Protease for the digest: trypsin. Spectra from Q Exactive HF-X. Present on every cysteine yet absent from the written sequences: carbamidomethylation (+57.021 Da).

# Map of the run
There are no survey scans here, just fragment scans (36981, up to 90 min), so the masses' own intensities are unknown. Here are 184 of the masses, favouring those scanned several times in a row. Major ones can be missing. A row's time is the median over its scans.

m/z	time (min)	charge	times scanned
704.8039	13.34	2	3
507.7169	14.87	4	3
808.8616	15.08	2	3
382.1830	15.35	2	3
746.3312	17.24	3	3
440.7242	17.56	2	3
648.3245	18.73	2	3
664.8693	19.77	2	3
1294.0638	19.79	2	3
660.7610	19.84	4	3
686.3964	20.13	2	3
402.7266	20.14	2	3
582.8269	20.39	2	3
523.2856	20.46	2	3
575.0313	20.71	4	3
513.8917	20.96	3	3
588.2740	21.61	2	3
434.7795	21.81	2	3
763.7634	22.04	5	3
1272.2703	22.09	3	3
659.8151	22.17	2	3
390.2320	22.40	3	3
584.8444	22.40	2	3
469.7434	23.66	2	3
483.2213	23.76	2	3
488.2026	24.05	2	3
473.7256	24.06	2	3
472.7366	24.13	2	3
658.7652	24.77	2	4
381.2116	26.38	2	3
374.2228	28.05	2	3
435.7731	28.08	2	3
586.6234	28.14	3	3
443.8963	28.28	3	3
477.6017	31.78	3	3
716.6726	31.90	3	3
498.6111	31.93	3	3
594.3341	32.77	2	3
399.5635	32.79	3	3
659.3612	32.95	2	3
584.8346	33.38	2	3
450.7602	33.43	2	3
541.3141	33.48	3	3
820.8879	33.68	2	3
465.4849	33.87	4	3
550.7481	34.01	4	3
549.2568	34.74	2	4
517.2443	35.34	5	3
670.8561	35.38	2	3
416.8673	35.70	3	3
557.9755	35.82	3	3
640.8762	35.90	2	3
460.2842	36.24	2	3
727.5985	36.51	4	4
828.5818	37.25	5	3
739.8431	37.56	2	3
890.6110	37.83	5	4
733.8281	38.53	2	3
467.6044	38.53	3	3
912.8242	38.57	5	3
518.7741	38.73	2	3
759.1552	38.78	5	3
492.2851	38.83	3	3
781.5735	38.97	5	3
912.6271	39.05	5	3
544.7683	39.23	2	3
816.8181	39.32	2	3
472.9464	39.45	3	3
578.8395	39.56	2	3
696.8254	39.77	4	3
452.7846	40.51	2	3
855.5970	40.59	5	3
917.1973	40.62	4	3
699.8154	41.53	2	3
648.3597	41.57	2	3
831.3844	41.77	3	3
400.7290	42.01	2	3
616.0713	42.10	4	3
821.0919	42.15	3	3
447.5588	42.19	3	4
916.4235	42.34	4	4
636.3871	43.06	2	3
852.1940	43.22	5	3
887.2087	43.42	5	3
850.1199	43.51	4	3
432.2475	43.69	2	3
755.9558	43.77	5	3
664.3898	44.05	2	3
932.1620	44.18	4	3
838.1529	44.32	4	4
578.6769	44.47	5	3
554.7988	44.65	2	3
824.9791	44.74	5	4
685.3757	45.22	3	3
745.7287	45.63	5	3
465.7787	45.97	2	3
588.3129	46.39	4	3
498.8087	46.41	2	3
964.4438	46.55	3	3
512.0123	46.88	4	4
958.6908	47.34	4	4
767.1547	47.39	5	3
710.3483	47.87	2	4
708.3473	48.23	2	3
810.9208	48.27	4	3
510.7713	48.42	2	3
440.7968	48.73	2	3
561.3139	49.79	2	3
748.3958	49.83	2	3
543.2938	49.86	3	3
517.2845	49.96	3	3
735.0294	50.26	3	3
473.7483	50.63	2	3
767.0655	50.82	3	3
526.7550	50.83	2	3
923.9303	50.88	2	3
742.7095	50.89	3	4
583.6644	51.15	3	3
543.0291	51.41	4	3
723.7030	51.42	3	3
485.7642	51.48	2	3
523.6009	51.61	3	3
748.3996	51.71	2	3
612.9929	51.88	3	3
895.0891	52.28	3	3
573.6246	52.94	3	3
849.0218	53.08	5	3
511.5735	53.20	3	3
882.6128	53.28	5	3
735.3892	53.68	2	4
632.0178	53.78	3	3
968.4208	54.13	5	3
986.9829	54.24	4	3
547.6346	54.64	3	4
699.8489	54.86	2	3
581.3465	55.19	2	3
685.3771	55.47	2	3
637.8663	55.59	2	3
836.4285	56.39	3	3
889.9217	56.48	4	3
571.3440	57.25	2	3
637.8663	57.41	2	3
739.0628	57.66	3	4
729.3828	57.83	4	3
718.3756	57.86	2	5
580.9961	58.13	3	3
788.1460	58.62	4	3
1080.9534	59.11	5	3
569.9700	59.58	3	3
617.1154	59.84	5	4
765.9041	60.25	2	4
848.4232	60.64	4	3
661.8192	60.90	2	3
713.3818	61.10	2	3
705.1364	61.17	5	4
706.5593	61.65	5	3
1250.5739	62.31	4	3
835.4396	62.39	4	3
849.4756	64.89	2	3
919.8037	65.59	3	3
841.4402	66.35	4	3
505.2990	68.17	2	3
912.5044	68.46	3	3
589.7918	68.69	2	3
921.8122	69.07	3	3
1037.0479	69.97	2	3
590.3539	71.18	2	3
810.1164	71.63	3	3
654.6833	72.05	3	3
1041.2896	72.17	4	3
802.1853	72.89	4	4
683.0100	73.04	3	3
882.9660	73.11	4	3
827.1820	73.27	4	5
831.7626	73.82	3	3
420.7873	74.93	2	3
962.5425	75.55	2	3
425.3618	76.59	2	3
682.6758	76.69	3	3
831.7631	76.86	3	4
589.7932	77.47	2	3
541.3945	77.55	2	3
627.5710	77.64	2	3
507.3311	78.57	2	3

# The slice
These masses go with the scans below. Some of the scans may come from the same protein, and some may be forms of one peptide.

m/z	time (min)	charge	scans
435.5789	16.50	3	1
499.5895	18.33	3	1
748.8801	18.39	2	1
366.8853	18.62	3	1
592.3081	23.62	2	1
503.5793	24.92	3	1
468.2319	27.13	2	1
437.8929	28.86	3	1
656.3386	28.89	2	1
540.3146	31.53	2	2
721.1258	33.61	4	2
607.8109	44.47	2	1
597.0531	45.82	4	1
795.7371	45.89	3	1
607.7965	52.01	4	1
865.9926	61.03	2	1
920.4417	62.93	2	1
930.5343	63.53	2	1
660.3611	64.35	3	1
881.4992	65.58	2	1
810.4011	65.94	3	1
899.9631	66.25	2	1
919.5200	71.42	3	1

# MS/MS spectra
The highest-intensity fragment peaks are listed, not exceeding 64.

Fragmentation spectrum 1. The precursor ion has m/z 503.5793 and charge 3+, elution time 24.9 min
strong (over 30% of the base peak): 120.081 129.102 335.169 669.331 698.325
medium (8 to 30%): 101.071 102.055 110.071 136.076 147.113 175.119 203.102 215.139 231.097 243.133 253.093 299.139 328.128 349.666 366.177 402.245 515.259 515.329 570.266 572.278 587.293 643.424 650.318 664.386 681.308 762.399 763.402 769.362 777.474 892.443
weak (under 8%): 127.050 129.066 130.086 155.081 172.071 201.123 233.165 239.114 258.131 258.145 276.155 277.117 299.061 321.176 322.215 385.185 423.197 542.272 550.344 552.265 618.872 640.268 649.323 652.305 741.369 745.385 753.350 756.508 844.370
Shortlist:
1) DHLGFQAAPGPQDR (high, 99%)
Peak assignments: 669.331: y6; 120.081: immonium F; 335.169: y6(2+); 698.325: b6; 769.362: b7; 175.119: y1; 572.278: y5; 570.266: b5; 349.666: b6(2+); 110.071: immonium H; 515.259: y4; 253.093: b2; 366.177: b3; 101.071: immonium Q; 423.197: b4; 652.305: y6-NH3; 385.185: b7(2+); 542.272: a5; 741.369: a7; 155.081: int PG; 258.131: y4(2+); 127.050: b2(2+)

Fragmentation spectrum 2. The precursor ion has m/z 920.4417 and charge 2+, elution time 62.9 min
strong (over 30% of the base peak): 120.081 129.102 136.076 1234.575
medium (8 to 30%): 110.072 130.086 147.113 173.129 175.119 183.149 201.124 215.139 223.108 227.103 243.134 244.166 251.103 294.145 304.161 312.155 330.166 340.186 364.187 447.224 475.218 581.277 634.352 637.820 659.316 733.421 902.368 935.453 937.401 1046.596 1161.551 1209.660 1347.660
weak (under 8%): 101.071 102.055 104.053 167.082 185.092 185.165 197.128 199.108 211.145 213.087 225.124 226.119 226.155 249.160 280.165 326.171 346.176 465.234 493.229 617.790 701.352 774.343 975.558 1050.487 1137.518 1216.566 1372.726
Shortlist:
1) ELSYLPSLYDYSAYR (high, 99%)
Peak assignments: 1234.575: y10; 136.076: immonium Y; 312.155: b3-H2O; 659.316: y5; 173.129: int LS-CO; 175.119: y1; 243.134: b2; 215.139: a2; 251.103: int SY; 937.401: y7; 475.218: b4-H2O; 183.149: int LP-CO; 330.166: b3; 201.124: int LS; 223.108: int SY-CO; 1347.660: y11; 364.187: int LSY; 102.055: a1; 185.092: int PS; 346.176: int LSY-H2O; 1137.518: y9; 493.229: b4; 211.145: int LP; 225.124: b2-H2O; 1216.566: y10-H2O; 774.343: y6; 465.234: a4; 167.082: int PS-H2O; 617.790: y10(2+); 1050.487: y8

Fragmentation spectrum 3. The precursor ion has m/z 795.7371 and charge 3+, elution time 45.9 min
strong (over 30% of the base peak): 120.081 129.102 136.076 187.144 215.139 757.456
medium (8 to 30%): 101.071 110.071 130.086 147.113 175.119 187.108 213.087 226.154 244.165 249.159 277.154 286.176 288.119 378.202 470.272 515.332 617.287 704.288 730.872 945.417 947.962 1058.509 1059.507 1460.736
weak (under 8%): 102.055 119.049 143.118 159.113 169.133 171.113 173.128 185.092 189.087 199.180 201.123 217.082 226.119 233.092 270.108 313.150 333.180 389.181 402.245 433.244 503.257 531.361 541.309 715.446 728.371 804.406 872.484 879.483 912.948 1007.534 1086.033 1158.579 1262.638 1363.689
Shortlist:
1) TLYLADTFPTNFEDPEGAKKK (high, 99%)
Peak assignments: 136.076: immonium Y; 187.144: a2; 129.102: y1-H2O; 757.456: y7; 215.139: b2; 120.081: immonium F; 1460.736: y13; 730.872: y13(2+); 147.113: y1; 249.159: int LY-CO; 378.202: b3; 277.154: int LY; 130.086: y1-NH3; 704.288: int PTNFED; 947.962: y17(2+); 288.119: int ADT; 213.087: int DP; 804.406: y14(2+); 185.092: int DP-CO; 217.082: int DT; 102.055: immonium E; 189.087: int DT-CO; 872.484: y8; 531.361: y5; 1363.689: y12; 1086.033: y19(2+); 270.108: int ADT-H2O; 313.150: int PTN; 1262.638: y11

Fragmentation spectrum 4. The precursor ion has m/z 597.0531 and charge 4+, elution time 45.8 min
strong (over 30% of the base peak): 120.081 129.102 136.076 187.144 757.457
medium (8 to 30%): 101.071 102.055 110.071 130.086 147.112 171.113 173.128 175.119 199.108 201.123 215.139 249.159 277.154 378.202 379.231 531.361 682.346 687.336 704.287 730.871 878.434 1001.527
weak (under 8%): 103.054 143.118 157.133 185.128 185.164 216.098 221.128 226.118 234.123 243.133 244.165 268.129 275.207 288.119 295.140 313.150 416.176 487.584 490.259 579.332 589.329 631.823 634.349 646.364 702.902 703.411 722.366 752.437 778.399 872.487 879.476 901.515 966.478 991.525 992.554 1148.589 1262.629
Same neutral mass as scan 3, in a different charge state and at about the same time. Shared peaks include scan 3's b2, b3, y1, y5, y7, y8, y11 and y13(2+).
Shortlist:
1) TLYLADTFPTNFEDPEGAKKK (high, 99%)
Peak assignments: 120.081: immonium F; 187.144: a2; 136.076: immonium Y; 129.102: y1-H2O; 757.457: y7; 730.871: y13(2+); 215.139: b2; 249.159: int LY-CO; 379.231: y7(2+); 147.112: y1; 704.287: int PTNFED; 378.202: b3; 531.361: y5; 171.113: int PT-CO; 277.154: int LY; 199.108: int PT; 130.086: y1-NH3; 682.346: y12(2+); 1001.527: y9; 102.055: immonium E; 872.487: y8; 631.823: y11(2+); 487.584: y13(3+); 288.119: int ADT; 157.133: int LA-CO; 722.366: y13-NH3(2+); 1148.589: y10; 313.150: int PTN; 216.098: int TN; 185.128: int LA; 295.140: int PTN-H2O; 275.207: y2; 778.399: b7; 1262.629: y11

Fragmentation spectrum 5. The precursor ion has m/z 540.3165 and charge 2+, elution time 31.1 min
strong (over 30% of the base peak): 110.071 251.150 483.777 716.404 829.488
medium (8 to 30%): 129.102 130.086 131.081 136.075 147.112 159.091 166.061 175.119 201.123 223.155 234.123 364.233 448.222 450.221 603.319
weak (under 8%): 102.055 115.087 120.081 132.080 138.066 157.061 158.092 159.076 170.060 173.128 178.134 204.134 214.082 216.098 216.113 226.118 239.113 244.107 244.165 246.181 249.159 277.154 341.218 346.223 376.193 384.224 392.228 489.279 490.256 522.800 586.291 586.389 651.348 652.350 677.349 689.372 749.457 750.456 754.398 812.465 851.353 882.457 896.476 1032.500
Shortlist:
1) LHLLNLGGSR (high, 99%)
Peak assignments: 829.488: y8; 251.150: b2; 716.404: y7; 483.777: y9(2+); 110.071: immonium H; 223.155: a2; 364.233: b3; 603.319: y6; 175.119: y1; 376.193: y4; 489.279: y5; 346.223: b3-H2O; 341.218: int LLN; 812.465: y8-NH3; 586.291: y6-NH3; 158.092: y1-NH3

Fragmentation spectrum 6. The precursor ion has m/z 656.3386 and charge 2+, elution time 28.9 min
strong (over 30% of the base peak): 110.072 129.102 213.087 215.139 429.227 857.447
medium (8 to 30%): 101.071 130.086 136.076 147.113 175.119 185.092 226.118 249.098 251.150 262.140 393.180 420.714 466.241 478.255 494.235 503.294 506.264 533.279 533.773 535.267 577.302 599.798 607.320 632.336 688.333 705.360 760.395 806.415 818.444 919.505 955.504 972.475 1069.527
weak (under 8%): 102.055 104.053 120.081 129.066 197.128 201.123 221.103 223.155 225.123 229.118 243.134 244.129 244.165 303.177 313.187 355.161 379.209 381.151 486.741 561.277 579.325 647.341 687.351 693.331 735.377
Shortlist:
1) IDQHIQALMDK (high, 99%)
Peak assignments: 110.072: immonium H; 129.102: y1-H2O; 147.113: y1; 262.140: y2; 818.444: y7; 806.415: b7; 494.235: b4; 130.086: y1-NH3; 393.180: y3; 705.360: y6; 955.504: y8; 478.255: y8(2+); 533.773: y9-NH3(2+); 599.798: y10(2+); 533.279: y9-H2O(2+); 466.241: a4; 101.071: immonium Q; 577.302: y5; 607.320: b5; 688.333: y6-NH3; 506.264: y4; 919.505: b8; 735.377: b6; 313.187: int IQA; 579.325: a5; 229.118: b2; 104.053: immonium M; 244.129: y2-H2O; 687.351: y6-H2O; 201.123: a2; 381.151: int DQH; 647.341: precursor-H2O(2+); 379.209: int QHI

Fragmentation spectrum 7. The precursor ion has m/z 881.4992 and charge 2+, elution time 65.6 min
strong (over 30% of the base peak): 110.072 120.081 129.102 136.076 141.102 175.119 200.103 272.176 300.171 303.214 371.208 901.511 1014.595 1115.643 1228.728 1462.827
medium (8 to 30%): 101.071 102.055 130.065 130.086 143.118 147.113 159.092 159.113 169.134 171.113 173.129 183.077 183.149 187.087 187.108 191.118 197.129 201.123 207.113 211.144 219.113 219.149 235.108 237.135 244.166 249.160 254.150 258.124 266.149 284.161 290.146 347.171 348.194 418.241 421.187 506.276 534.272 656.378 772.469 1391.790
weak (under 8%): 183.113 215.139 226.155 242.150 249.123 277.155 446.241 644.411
Shortlist:
1) LWAYLTIEQLLDKR (high, 99%)
Peak assignments: 303.214: y2; 1115.643: y9; 300.171: b2; 371.208: b3; 136.076: immonium Y; 1228.728: y10; 175.119: y1; 1462.827: y12; 901.511: y7; 272.176: a2; 1014.595: y8; 1391.790: y11; 159.092: immonium W; 772.469: y6; 197.129: int LT-H2O; 101.071: immonium Q; 235.108: int AY; 534.272: b4; 102.055: immonium E; 421.187: int WAY; 418.241: y3; 258.124: int WA; 506.276: a4; 207.113: int AY-CO; 348.194: int AYL; 249.160: int YL-CO; 242.150: int QL; 215.139: int LT; 277.155: int YL; 644.411: y5

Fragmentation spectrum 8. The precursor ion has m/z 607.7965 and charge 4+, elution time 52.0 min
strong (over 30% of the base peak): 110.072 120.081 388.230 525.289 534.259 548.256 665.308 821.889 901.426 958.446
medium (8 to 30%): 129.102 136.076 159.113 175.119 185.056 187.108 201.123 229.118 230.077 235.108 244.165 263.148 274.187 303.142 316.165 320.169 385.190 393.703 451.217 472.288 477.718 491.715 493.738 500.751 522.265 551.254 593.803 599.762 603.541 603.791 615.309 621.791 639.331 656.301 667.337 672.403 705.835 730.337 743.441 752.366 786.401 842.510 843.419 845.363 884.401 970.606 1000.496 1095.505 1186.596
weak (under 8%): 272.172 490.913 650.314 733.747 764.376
Shortlist:
1) LDDLRTEDHFSVVDFNHNVR (high, 99%)
Peak assignments: 110.072: immonium H; 120.081: immonium F; 958.446: b8; 388.230: y3; 525.289: y4; 821.889: b14(2+); 901.426: y7; 548.256: b9(2+); 665.308: b11(2+); 263.148: y4(2+); 1000.496: y8; 656.301: b11-H2O(2+); 639.331: y5; 385.190: y6-NH3(2+); 500.751: y8(2+); 593.803: y10(2+); 603.791: precursor-NH3(4+) isotope; 175.119: y1; 393.703: y6(2+); 159.113: int SV-CO; 786.401: y6; 1095.505: b9; 705.835: b12-H2O(2+); 187.108: int SV; 603.541: precursor-NH3(4+); 235.108: int FS; 274.187: y2; 201.123: a2; 621.791: b10(2+); 667.337: y11(2+); 229.118: b2; 843.419: b7; 884.401: y7-NH3; 451.217: y7(2+); 1186.596: y10; 320.169: y5(2+); 490.913: y12(3+); 764.376: b13(2+)

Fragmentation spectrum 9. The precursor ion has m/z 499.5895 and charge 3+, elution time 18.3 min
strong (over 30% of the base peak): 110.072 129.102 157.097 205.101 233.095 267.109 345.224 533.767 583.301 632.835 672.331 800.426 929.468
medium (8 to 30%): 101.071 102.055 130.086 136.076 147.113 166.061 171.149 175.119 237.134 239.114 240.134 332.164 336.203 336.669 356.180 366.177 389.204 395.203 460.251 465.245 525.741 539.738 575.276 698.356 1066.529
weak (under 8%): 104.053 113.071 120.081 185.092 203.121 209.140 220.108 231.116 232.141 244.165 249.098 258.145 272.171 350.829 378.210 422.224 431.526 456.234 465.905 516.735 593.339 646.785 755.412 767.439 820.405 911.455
Shortlist:
1) TMVVHEKPDDLGR (high, 99%)
Peak assignments: 533.767: y9(2+); 205.101: a2; 672.331: y6; 110.072: immonium H; 233.095: b2; 632.835: y11(2+); 929.468: y8; 345.224: y3; 800.426: y7; 583.301: y10(2+); 267.109: int HE; 460.251: y4; 237.134: int VH; 336.203: int VVH; 175.119: y1; 465.245: int VVHE; 698.356: y12(2+); 336.669: y6(2+); 332.164: b3; 240.134: int EK-H2O; 366.177: int VHE; 239.114: int HE-CO; 395.203: int HEK; 575.276: y5; 389.204: y10(3+); 1066.529: y9; 102.055: immonium E; 911.455: y8-H2O; 249.098: int HE-H2O; 203.121: int MV-CO; 258.145: int EK; 422.224: y11(3+); 104.053: immonium M; 465.905: y12(3+); 209.140: int VH-CO; 231.116: int MV; 456.234: y8-H2O(2+); 232.141: y2

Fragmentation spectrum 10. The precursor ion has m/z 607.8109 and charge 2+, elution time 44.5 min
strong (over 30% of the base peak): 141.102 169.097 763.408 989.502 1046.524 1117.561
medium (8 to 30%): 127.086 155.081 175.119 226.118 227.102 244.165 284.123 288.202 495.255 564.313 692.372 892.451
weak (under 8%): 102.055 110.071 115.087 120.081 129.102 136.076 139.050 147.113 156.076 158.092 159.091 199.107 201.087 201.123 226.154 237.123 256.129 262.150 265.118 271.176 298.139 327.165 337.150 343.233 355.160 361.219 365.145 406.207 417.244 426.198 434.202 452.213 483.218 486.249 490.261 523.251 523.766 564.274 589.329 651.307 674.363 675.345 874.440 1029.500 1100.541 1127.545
Shortlist:
1) PAGPEAQFELR (high, 99%)
Peak assignments: 1046.524: y9; 1117.561: y10; 141.102: a2; 763.408: y6; 169.097: b2; 989.502: y8; 226.118: b3; 288.202: y2; 495.255: y8(2+); 692.372: y5; 892.451: y7; 564.313: y4; 175.119: y1; 155.081: int GP; 127.086: int GP-CO; 284.123: int GPE; 227.102: int PE; 874.440: y7-H2O; 417.244: y3; 523.766: y9(2+); 199.107: int PE-CO; 355.160: int AGPE; 298.139: int PEA; 120.081: immonium F; 675.345: y5-NH3; 1029.500: y9-NH3; 452.213: b5; 486.249: y8-H2O(2+); 426.198: int PEAQ; 158.092: y1-NH3; 674.363: y5-H2O; 201.087: int EA; 102.055: immonium E; 523.251: b6; 651.307: b7; 271.176: y2-NH3; 1100.541: y10-NH3; 434.202: b5-H2O

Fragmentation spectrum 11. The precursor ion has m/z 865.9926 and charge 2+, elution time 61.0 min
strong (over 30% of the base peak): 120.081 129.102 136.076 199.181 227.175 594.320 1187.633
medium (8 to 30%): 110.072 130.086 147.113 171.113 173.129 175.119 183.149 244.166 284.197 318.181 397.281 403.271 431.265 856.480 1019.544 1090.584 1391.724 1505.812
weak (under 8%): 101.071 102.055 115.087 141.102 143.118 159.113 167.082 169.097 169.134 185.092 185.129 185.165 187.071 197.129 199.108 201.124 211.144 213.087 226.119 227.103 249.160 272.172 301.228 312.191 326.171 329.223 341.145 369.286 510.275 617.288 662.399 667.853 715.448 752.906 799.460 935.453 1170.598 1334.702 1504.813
Shortlist:
1) LIIGFPAYGHNFILR (high, 99%)
Peak assignments: 1187.633: y10; 120.081: immonium F; 136.076: immonium Y; 594.320: y10(2+); 199.181: a2; 227.175: b2; 318.181: int IGF; 1391.724: y12; 856.480: y7; 110.072: immonium H; 175.119: y1; 1019.544: y8; 431.265: int IIGF; 284.197: int IIG; 1090.584: y9; 397.281: b4; 171.113: int IG; 1505.812: y13 isotope; 169.097: int PA; 1504.813: y13; 1334.702: y11; 662.399: y5; 667.853: y11(2+); 799.460: y6; 752.906: y13(2+); 143.118: int IG-CO; 510.275: y8(2+); 141.102: int PA-CO; 369.286: a4; 1170.598: y10-NH3

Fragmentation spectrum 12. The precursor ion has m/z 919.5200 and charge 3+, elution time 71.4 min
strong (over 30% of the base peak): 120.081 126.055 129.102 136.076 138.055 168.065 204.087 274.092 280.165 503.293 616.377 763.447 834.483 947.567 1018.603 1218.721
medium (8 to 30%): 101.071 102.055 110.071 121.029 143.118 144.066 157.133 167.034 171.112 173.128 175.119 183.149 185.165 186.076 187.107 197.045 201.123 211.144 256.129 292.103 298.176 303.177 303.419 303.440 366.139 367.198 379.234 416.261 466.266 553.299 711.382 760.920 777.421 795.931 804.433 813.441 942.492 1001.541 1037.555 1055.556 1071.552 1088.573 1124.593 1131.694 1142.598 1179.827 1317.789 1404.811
Shortlist:
1) NPNK(hex)NVILSPLSVSIALAFLSLGAR (fairly high, 85%)
Peak assignments: 1018.603: y10; 120.081: immonium F; 834.483: y8; 947.567: y9; 763.447: y7; 1218.721: y12; 503.293: y5; 280.165: int LSP-H2O; 616.377: y6; 1131.694: y11; 201.123: int LS; 416.261: y4; 298.176: int LSP; 303.177: y3; 211.144: int PL; 183.149: int PL-CO; 173.128: int LS-CO; 1404.811: y14; 711.382: b12-H2O(2+); 175.119: y1; 804.433: b14-H2O(2+); 1037.555: b8-H2O; 760.920: b13-H2O(2+); 1317.789: y13; 1142.598: b9; 1124.593: b9-H2O; 187.107: int SV; 813.441: b14(2+); 171.112: int LG; 143.118: int LG-CO; 942.492: b7

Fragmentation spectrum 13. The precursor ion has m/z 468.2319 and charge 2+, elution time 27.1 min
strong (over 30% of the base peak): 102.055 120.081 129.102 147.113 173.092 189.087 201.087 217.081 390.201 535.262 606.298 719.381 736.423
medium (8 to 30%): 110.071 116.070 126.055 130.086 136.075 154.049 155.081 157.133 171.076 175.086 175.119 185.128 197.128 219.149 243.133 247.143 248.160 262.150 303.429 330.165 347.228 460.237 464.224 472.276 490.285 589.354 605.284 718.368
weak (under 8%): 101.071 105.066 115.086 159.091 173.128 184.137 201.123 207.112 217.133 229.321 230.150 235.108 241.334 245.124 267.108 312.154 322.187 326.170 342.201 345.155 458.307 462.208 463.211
Shortlist:
1) SELAAW(ox)SR (fairly high, 90%)
Peak assignments: 217.081: b2; 189.087: a2; 606.298: y5; 719.381: y6; 535.262: y4; 102.055: immonium E; 175.119: y1; 262.150: y2; 330.165: b3; 464.224: y3; 312.154: b3-H2O; 245.124: y2-NH3; 159.091: immonium W; 345.155: int AAW(ox)

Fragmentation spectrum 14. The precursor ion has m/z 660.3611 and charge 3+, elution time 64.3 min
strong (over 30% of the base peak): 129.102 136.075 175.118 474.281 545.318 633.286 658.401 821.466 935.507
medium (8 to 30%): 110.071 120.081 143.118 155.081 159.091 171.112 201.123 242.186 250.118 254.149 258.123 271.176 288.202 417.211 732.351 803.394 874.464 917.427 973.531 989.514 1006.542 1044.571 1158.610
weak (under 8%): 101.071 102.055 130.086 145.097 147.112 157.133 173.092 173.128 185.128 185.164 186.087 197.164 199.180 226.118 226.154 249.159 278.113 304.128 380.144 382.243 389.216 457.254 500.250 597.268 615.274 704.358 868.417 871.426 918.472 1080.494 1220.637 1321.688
Shortlist:
1) LKPGVYTDVANYLAWIR (high, 98%)
Peak assignments: 545.318: y4; 136.075: immonium Y; 935.507: y7; 633.286: int PGVYTD; 175.118: y1; 821.466: y6; 474.281: y3; 874.464: b8; 1006.542: y8; 1158.610: b11; 254.149: int PGV; 155.081: int PG; 242.186: b2; 159.091: immonium W; 417.211: int PGVY; 171.112: int VA; 271.176: y2-NH3; 973.531: b9; 1044.571: b10; 143.118: int VA-CO; 288.202: y2; 989.514: y8-NH3; 250.118: int NY-CO; 258.123: int AW; 186.087: int AN; 1321.688: b12; 185.128: int LA; 457.254: y3-NH3; 226.154: int KP; 918.472: y7-NH3; 278.113: int NY; 382.243: int KPGV; 380.144: int YTD; 157.133: int LA-CO; 1220.637: y10

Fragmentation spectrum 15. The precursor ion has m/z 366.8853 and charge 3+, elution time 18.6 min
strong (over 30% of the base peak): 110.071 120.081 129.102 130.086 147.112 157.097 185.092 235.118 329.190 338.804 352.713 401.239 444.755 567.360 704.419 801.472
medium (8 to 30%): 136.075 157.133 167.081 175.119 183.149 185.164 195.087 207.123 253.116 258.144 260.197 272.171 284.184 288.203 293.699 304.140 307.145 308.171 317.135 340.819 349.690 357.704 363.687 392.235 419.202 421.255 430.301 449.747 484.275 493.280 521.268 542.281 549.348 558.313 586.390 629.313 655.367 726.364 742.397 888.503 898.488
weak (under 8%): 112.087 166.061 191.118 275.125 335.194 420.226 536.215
Shortlist:
1) LPSPHHGLLK (high, 99%)
Peak assignments: 401.239: y7(2+); 129.102: y1-H2O; 147.112: y1; 157.097: int PS-CO; 110.071: immonium H; 567.360: y5; 352.713: y6(2+); 130.086: y1-NH3; 801.472: y7; 185.092: int PS; 444.755: y8(2+); 329.190: y9(3+); 235.118: int PH; 704.419: y6; 430.301: y4; 260.197: y2; 363.687: b7(2+); 493.280: y9(2+); 183.149: a2; 655.367: int PHHGLL; 308.171: int HGL; 421.255: int HGLL; 284.184: y5(2+); 419.202: int PSPH; 542.281: int PHHGL; 888.503: y8; 726.364: b7; 207.123: int PH-CO; 167.081: int PS-H2O; 195.087: int HG; 484.275: y9-H2O(2+); 420.226: b8(2+); 275.125: int HH

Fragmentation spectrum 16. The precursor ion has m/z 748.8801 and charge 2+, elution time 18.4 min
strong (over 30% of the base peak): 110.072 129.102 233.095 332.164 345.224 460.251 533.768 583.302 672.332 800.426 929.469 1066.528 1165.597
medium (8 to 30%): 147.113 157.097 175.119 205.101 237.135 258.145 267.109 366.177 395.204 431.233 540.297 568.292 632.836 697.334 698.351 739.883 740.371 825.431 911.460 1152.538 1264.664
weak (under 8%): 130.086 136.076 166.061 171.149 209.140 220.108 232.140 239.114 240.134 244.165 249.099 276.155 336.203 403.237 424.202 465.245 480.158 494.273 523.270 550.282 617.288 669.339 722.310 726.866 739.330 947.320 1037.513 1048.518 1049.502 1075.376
The same neutral mass as scan 9, at another charge and at about the same time. The peaks in common include scan 9's y6, y7, y8, y9, y9(2+), y10(2+), y11(2+) and y12(2+).
Shortlist:
1) TMVVHEKPDDLGR (high, 99%)
Peak assignments: 1066.528: y9; 533.768: y9(2+); 672.332: y6; 233.095: b2; 929.469: y8; 345.224: y3; 800.426: y7; 332.164: b3; 110.072: immonium H; 583.302: y10(2+); 460.251: y4; 1165.597: y10; 697.334: b6; 632.836: y11(2+); 568.292: b5; 205.101: a2; 267.109: int HE; 175.119: y1; 540.297: a5; 237.135: int VH; 1152.538: b10; 825.431: b7; 395.204: int HEK; 911.460: y8-H2O; 1264.664: y11; 698.351: y12(2+); 431.233: b4; 366.177: int VHE; 740.371: precursor-NH3(2+); 258.145: int EK; 239.114: int HE-CO; 1037.513: b9; 240.134: int EK-H2O; 232.140: y2; 465.245: int VVHE; 669.339: a6; 336.203: int VVH; 1049.502: y9-NH3; 209.140: int VH-CO; 403.237: a4; 249.099: int HE-H2O; 550.282: b5-H2O; 494.273: int VHEK; 1048.518: y9-H2O

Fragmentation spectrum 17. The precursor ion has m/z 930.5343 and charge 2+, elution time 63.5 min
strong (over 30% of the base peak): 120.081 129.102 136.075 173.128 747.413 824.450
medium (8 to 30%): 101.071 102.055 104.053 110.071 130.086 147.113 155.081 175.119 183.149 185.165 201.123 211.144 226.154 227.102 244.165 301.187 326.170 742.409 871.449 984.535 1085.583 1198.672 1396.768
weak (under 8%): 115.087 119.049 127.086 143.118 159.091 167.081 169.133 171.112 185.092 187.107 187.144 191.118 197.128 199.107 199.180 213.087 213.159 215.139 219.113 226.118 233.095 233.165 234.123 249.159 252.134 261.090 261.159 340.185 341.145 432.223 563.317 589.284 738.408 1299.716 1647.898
Shortlist:
1) VIPGPPTLTLEPEELVR (fairly high, 90%)
Peak assignments: 747.413: y13(2+); 824.450: y15(2+); 742.409: y6; 1396.768: y12; 1085.583: y9; 175.119: y1; 984.535: y8; 871.449: y7; 185.165: a2; 1198.672: y10; 102.055: immonium E; 738.408: y13-H2O(2+); 252.134: int PGP; 213.159: b2; 1299.716: y11; 1647.898: y15; 563.317: int PGPPTL; 340.185: int LEP

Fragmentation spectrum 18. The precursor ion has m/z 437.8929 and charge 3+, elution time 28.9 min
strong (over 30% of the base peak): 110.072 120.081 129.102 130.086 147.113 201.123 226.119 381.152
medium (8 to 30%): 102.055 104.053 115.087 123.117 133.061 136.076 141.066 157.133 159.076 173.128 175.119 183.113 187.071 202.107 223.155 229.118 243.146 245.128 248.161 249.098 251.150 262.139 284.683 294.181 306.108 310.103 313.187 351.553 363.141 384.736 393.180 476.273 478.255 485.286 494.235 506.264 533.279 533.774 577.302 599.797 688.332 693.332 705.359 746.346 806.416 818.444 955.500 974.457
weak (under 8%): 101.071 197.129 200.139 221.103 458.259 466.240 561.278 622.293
Same neutral mass as scan 6, at another charge and at about the same time. Shared peaks include that scan's y3, y4, y5, y6, y7, y8, y8(2+) and y10(2+).
Shortlist:
1) IDQHIQALMDK (fairly high, 90%)
Peak assignments: 129.102: y1-H2O; 110.072: immonium H; 201.123: a2; 147.113: y1; 130.086: y1-NH3; 381.152: int DQH; 262.139: y2; 478.255: y8(2+); 818.444: y7; 393.180: y3; 705.359: y6; 229.118: b2; 577.302: y5; 494.235: b4; 599.797: y10(2+); 688.332: y6-NH3; 955.500: y8; 806.416: b7; 533.279: y9-H2O(2+); 313.187: int IQA; 104.053: immonium M; 506.264: y4; 533.774: y9-NH3(2+); 101.071: immonium Q; 466.240: a4

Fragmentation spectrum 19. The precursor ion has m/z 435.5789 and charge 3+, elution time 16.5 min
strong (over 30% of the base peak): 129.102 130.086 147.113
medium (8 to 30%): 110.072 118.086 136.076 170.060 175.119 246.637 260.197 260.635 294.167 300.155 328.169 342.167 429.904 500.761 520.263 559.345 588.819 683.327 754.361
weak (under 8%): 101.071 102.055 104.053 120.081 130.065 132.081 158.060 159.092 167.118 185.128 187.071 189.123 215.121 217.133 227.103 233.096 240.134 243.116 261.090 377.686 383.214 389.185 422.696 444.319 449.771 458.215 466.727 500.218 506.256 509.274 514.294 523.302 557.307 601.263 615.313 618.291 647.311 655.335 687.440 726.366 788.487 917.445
Shortlist:
1) KMEQTKDALLK (high, 99%)
Peak assignments: 129.102: y1-H2O; 147.113: y1; 130.086: y1-NH3; 429.904: precursor-NH3(3+); 588.819: y10(2+); 559.345: y5; 260.197: y2; 300.155: int DAL; 444.319: y4; 514.294: y9-H2O(2+); 788.487: y7; 523.302: y9(2+); 687.440: y6; 449.771: y8-H2O(2+); 422.696: b7-NH3(2+); 243.116: b2-NH3; 601.263: b5-NH3; 102.055: immonium E; 466.727: b8(2+); 104.053: immonium M; 101.071: immonium Q; 618.291: b5; 500.218: b4-NH3; 458.215: b8-NH3(2+); 389.185: b3

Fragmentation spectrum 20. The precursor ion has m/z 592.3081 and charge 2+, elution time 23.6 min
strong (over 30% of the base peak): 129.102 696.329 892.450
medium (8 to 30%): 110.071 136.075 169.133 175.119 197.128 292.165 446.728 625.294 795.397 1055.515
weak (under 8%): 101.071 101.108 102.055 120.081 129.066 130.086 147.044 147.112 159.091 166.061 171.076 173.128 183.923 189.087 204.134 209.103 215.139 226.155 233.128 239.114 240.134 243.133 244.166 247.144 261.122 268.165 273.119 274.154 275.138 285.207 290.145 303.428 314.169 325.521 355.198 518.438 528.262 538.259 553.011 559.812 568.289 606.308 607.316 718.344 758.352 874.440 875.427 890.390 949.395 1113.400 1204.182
Shortlist:
1) KYPVASFTDR (high, 99%)
Peak assignments: 892.450: y8; 696.329: y6; 446.728: y8(2+); 175.119: y1; 795.397: y7; 169.133: int PV-CO; 1055.515: y9; 136.075: immonium Y; 197.128: int PV; 625.294: y5; 292.165: b2; 274.154: b2-H2O; 120.081: immonium F; 268.165: int PVA; 275.138: b2-NH3; 874.440: y8-H2O; 538.259: y4; 875.427: y8-NH3; 528.262: y9(2+); 101.108: a1; 261.122: int YP; 290.145: y2; 355.198: int PVAS; 273.119: y2-NH3; 233.128: int YP-CO

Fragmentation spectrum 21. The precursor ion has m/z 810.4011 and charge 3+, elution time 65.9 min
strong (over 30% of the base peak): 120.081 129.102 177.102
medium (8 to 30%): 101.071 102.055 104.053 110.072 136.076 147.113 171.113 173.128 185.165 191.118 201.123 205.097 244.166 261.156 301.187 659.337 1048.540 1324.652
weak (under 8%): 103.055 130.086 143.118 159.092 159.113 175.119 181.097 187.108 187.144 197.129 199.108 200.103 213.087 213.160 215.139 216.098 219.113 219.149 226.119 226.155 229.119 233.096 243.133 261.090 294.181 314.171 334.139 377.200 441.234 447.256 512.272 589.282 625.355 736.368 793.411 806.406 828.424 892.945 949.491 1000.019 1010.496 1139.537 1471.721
Shortlist:
1) GFEPTLEALFGKEGFFPDSVNK (high, 99%)
Peak assignments: 120.081: immonium F; 177.102: a2; 129.102: y1-H2O; 205.097: b2; 659.337: y6; 147.113: y1; 102.055: immonium E; 261.156: y2; 171.113: int PT-CO; 1048.540: y19(2+); 1324.652: y12; 199.108: int PT; 447.256: y4; 512.272: int PTLEA; 1010.496: y9; 130.086: y1-NH3; 215.139: int TL; 213.087: int PD; 806.406: y7; 1471.721: y13; 181.097: int PT-H2O; 441.234: int EPTL; 1139.537: y10; 828.424: y15(2+); 243.133: int LE; 625.355: int PTLEAL; 187.144: int TL-CO; 159.113: int SV-CO; 314.171: int LEA; 892.945: y16(2+); 334.139: b3; 949.491: y17(2+); 197.129: int TL-H2O; 736.368: y13(2+); 187.108: int SV; 1000.019: y18(2+)

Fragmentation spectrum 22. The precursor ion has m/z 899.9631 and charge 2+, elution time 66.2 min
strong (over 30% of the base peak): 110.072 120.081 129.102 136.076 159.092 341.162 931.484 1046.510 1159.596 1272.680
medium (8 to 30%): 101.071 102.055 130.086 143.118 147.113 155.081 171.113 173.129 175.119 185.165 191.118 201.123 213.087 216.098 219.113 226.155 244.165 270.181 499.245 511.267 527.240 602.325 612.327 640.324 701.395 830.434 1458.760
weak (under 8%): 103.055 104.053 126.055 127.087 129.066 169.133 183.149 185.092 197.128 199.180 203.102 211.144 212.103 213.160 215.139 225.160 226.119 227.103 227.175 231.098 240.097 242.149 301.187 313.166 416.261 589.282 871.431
Shortlist:
1) PGWWLLDTEVGEIQR (high, 99%)
Peak assignments: 1159.596: y10; 159.092: immonium W; 1046.510: y9; 341.162: b3; 1272.680: y11; 931.484: y8; 527.240: b4; 101.071: immonium Q; 175.119: y1; 1458.760: y12; 499.245: a4; 155.081: b2; 102.055: immonium E; 602.325: y5; 640.324: b5; 701.395: y6; 612.327: a5; 830.434: y7; 416.261: y3; 127.087: a2; 313.166: a3

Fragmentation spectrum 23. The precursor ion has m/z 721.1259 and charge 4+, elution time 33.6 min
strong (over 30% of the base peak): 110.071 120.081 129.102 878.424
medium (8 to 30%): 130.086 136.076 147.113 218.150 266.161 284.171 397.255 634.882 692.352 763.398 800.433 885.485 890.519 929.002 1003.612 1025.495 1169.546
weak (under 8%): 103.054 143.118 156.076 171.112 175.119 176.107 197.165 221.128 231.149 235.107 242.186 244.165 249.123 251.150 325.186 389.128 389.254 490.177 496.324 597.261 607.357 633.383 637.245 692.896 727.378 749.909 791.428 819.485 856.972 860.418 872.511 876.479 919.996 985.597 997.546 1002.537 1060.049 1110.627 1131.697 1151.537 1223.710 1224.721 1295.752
Shortlist:
1) KIFTSDADFSGITDDHKLAVSHVIHK (high, 99%)
Peak assignments: 120.081: immonium F; 129.102: y1-H2O; 878.424: b8; 110.071: immonium H; 284.171: y2; 800.433: y14(2+); 929.002: y17(2+); 885.485: y16(2+); 147.113: y1; 266.161: y2-H2O; 1003.612: y9; 634.882: y11(2+); 130.086: y1-NH3; 1169.546: b11; 890.519: y8; 397.255: y3; 763.398: b7; 1025.495: b9; 235.107: int FS; 791.428: y14-H2O(2+); 1002.537: y18(2+); 242.186: b2; 919.996: y17-H2O(2+); 856.972: y15(2+); 143.118: int GI-CO; 251.150: int IH; 389.254: b3; 876.479: y16-H2O(2+); 819.485: y7; 496.324: y4; 1131.697: y10; 221.128: int FT-CO; 389.128: int SDAD; 171.112: int GI; 749.909: y13(2+); 633.383: y5; 249.123: int FT; 985.597: y9-H2O; 1060.049: y19(2+); 860.418: b8-H2O; 1151.537: b11-H2O; 872.511: y8-H2O

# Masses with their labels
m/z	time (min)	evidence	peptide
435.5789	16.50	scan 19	KMEQTKDALLK
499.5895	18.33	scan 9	TMVVHEKPDDLGR
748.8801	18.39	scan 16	TMVVHEKPDDLGR
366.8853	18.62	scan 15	LPSPHHGLLK
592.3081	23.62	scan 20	KYPVASFTDR
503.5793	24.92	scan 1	DHLGFQAAPGPQDR
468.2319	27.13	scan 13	SELAAW(ox)SR
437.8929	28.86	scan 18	IDQHIQALMDK
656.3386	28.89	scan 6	IDQHIQALMDK
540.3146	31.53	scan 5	LHLLNLGGSR
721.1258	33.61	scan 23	KIFTSDADFSGITDDHKLAVSHVIHK
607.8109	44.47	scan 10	PAGPEAQFELR
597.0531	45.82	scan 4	TLYLADTFPTNFEDPEGAKKK
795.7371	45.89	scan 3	TLYLADTFPTNFEDPEGAKKK
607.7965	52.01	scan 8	LDDLRTEDHFSVVDFNHNVR
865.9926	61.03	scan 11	LIIGFPAYGHNFILR
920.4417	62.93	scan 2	ELSYLPSLYDYSAYR
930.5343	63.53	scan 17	VIPGPPTLTLEPEELVR
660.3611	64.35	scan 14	LKPGVYTDVANYLAWIR
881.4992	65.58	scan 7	LWAYLTIEQLLDKR
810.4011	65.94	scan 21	GFEPTLEALFGKEGFFPDSVNK
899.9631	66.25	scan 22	PGWWLLDTEVGEIQR
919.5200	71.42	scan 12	NPNK(hex)NVILSPLSVSIALAFLSLGAR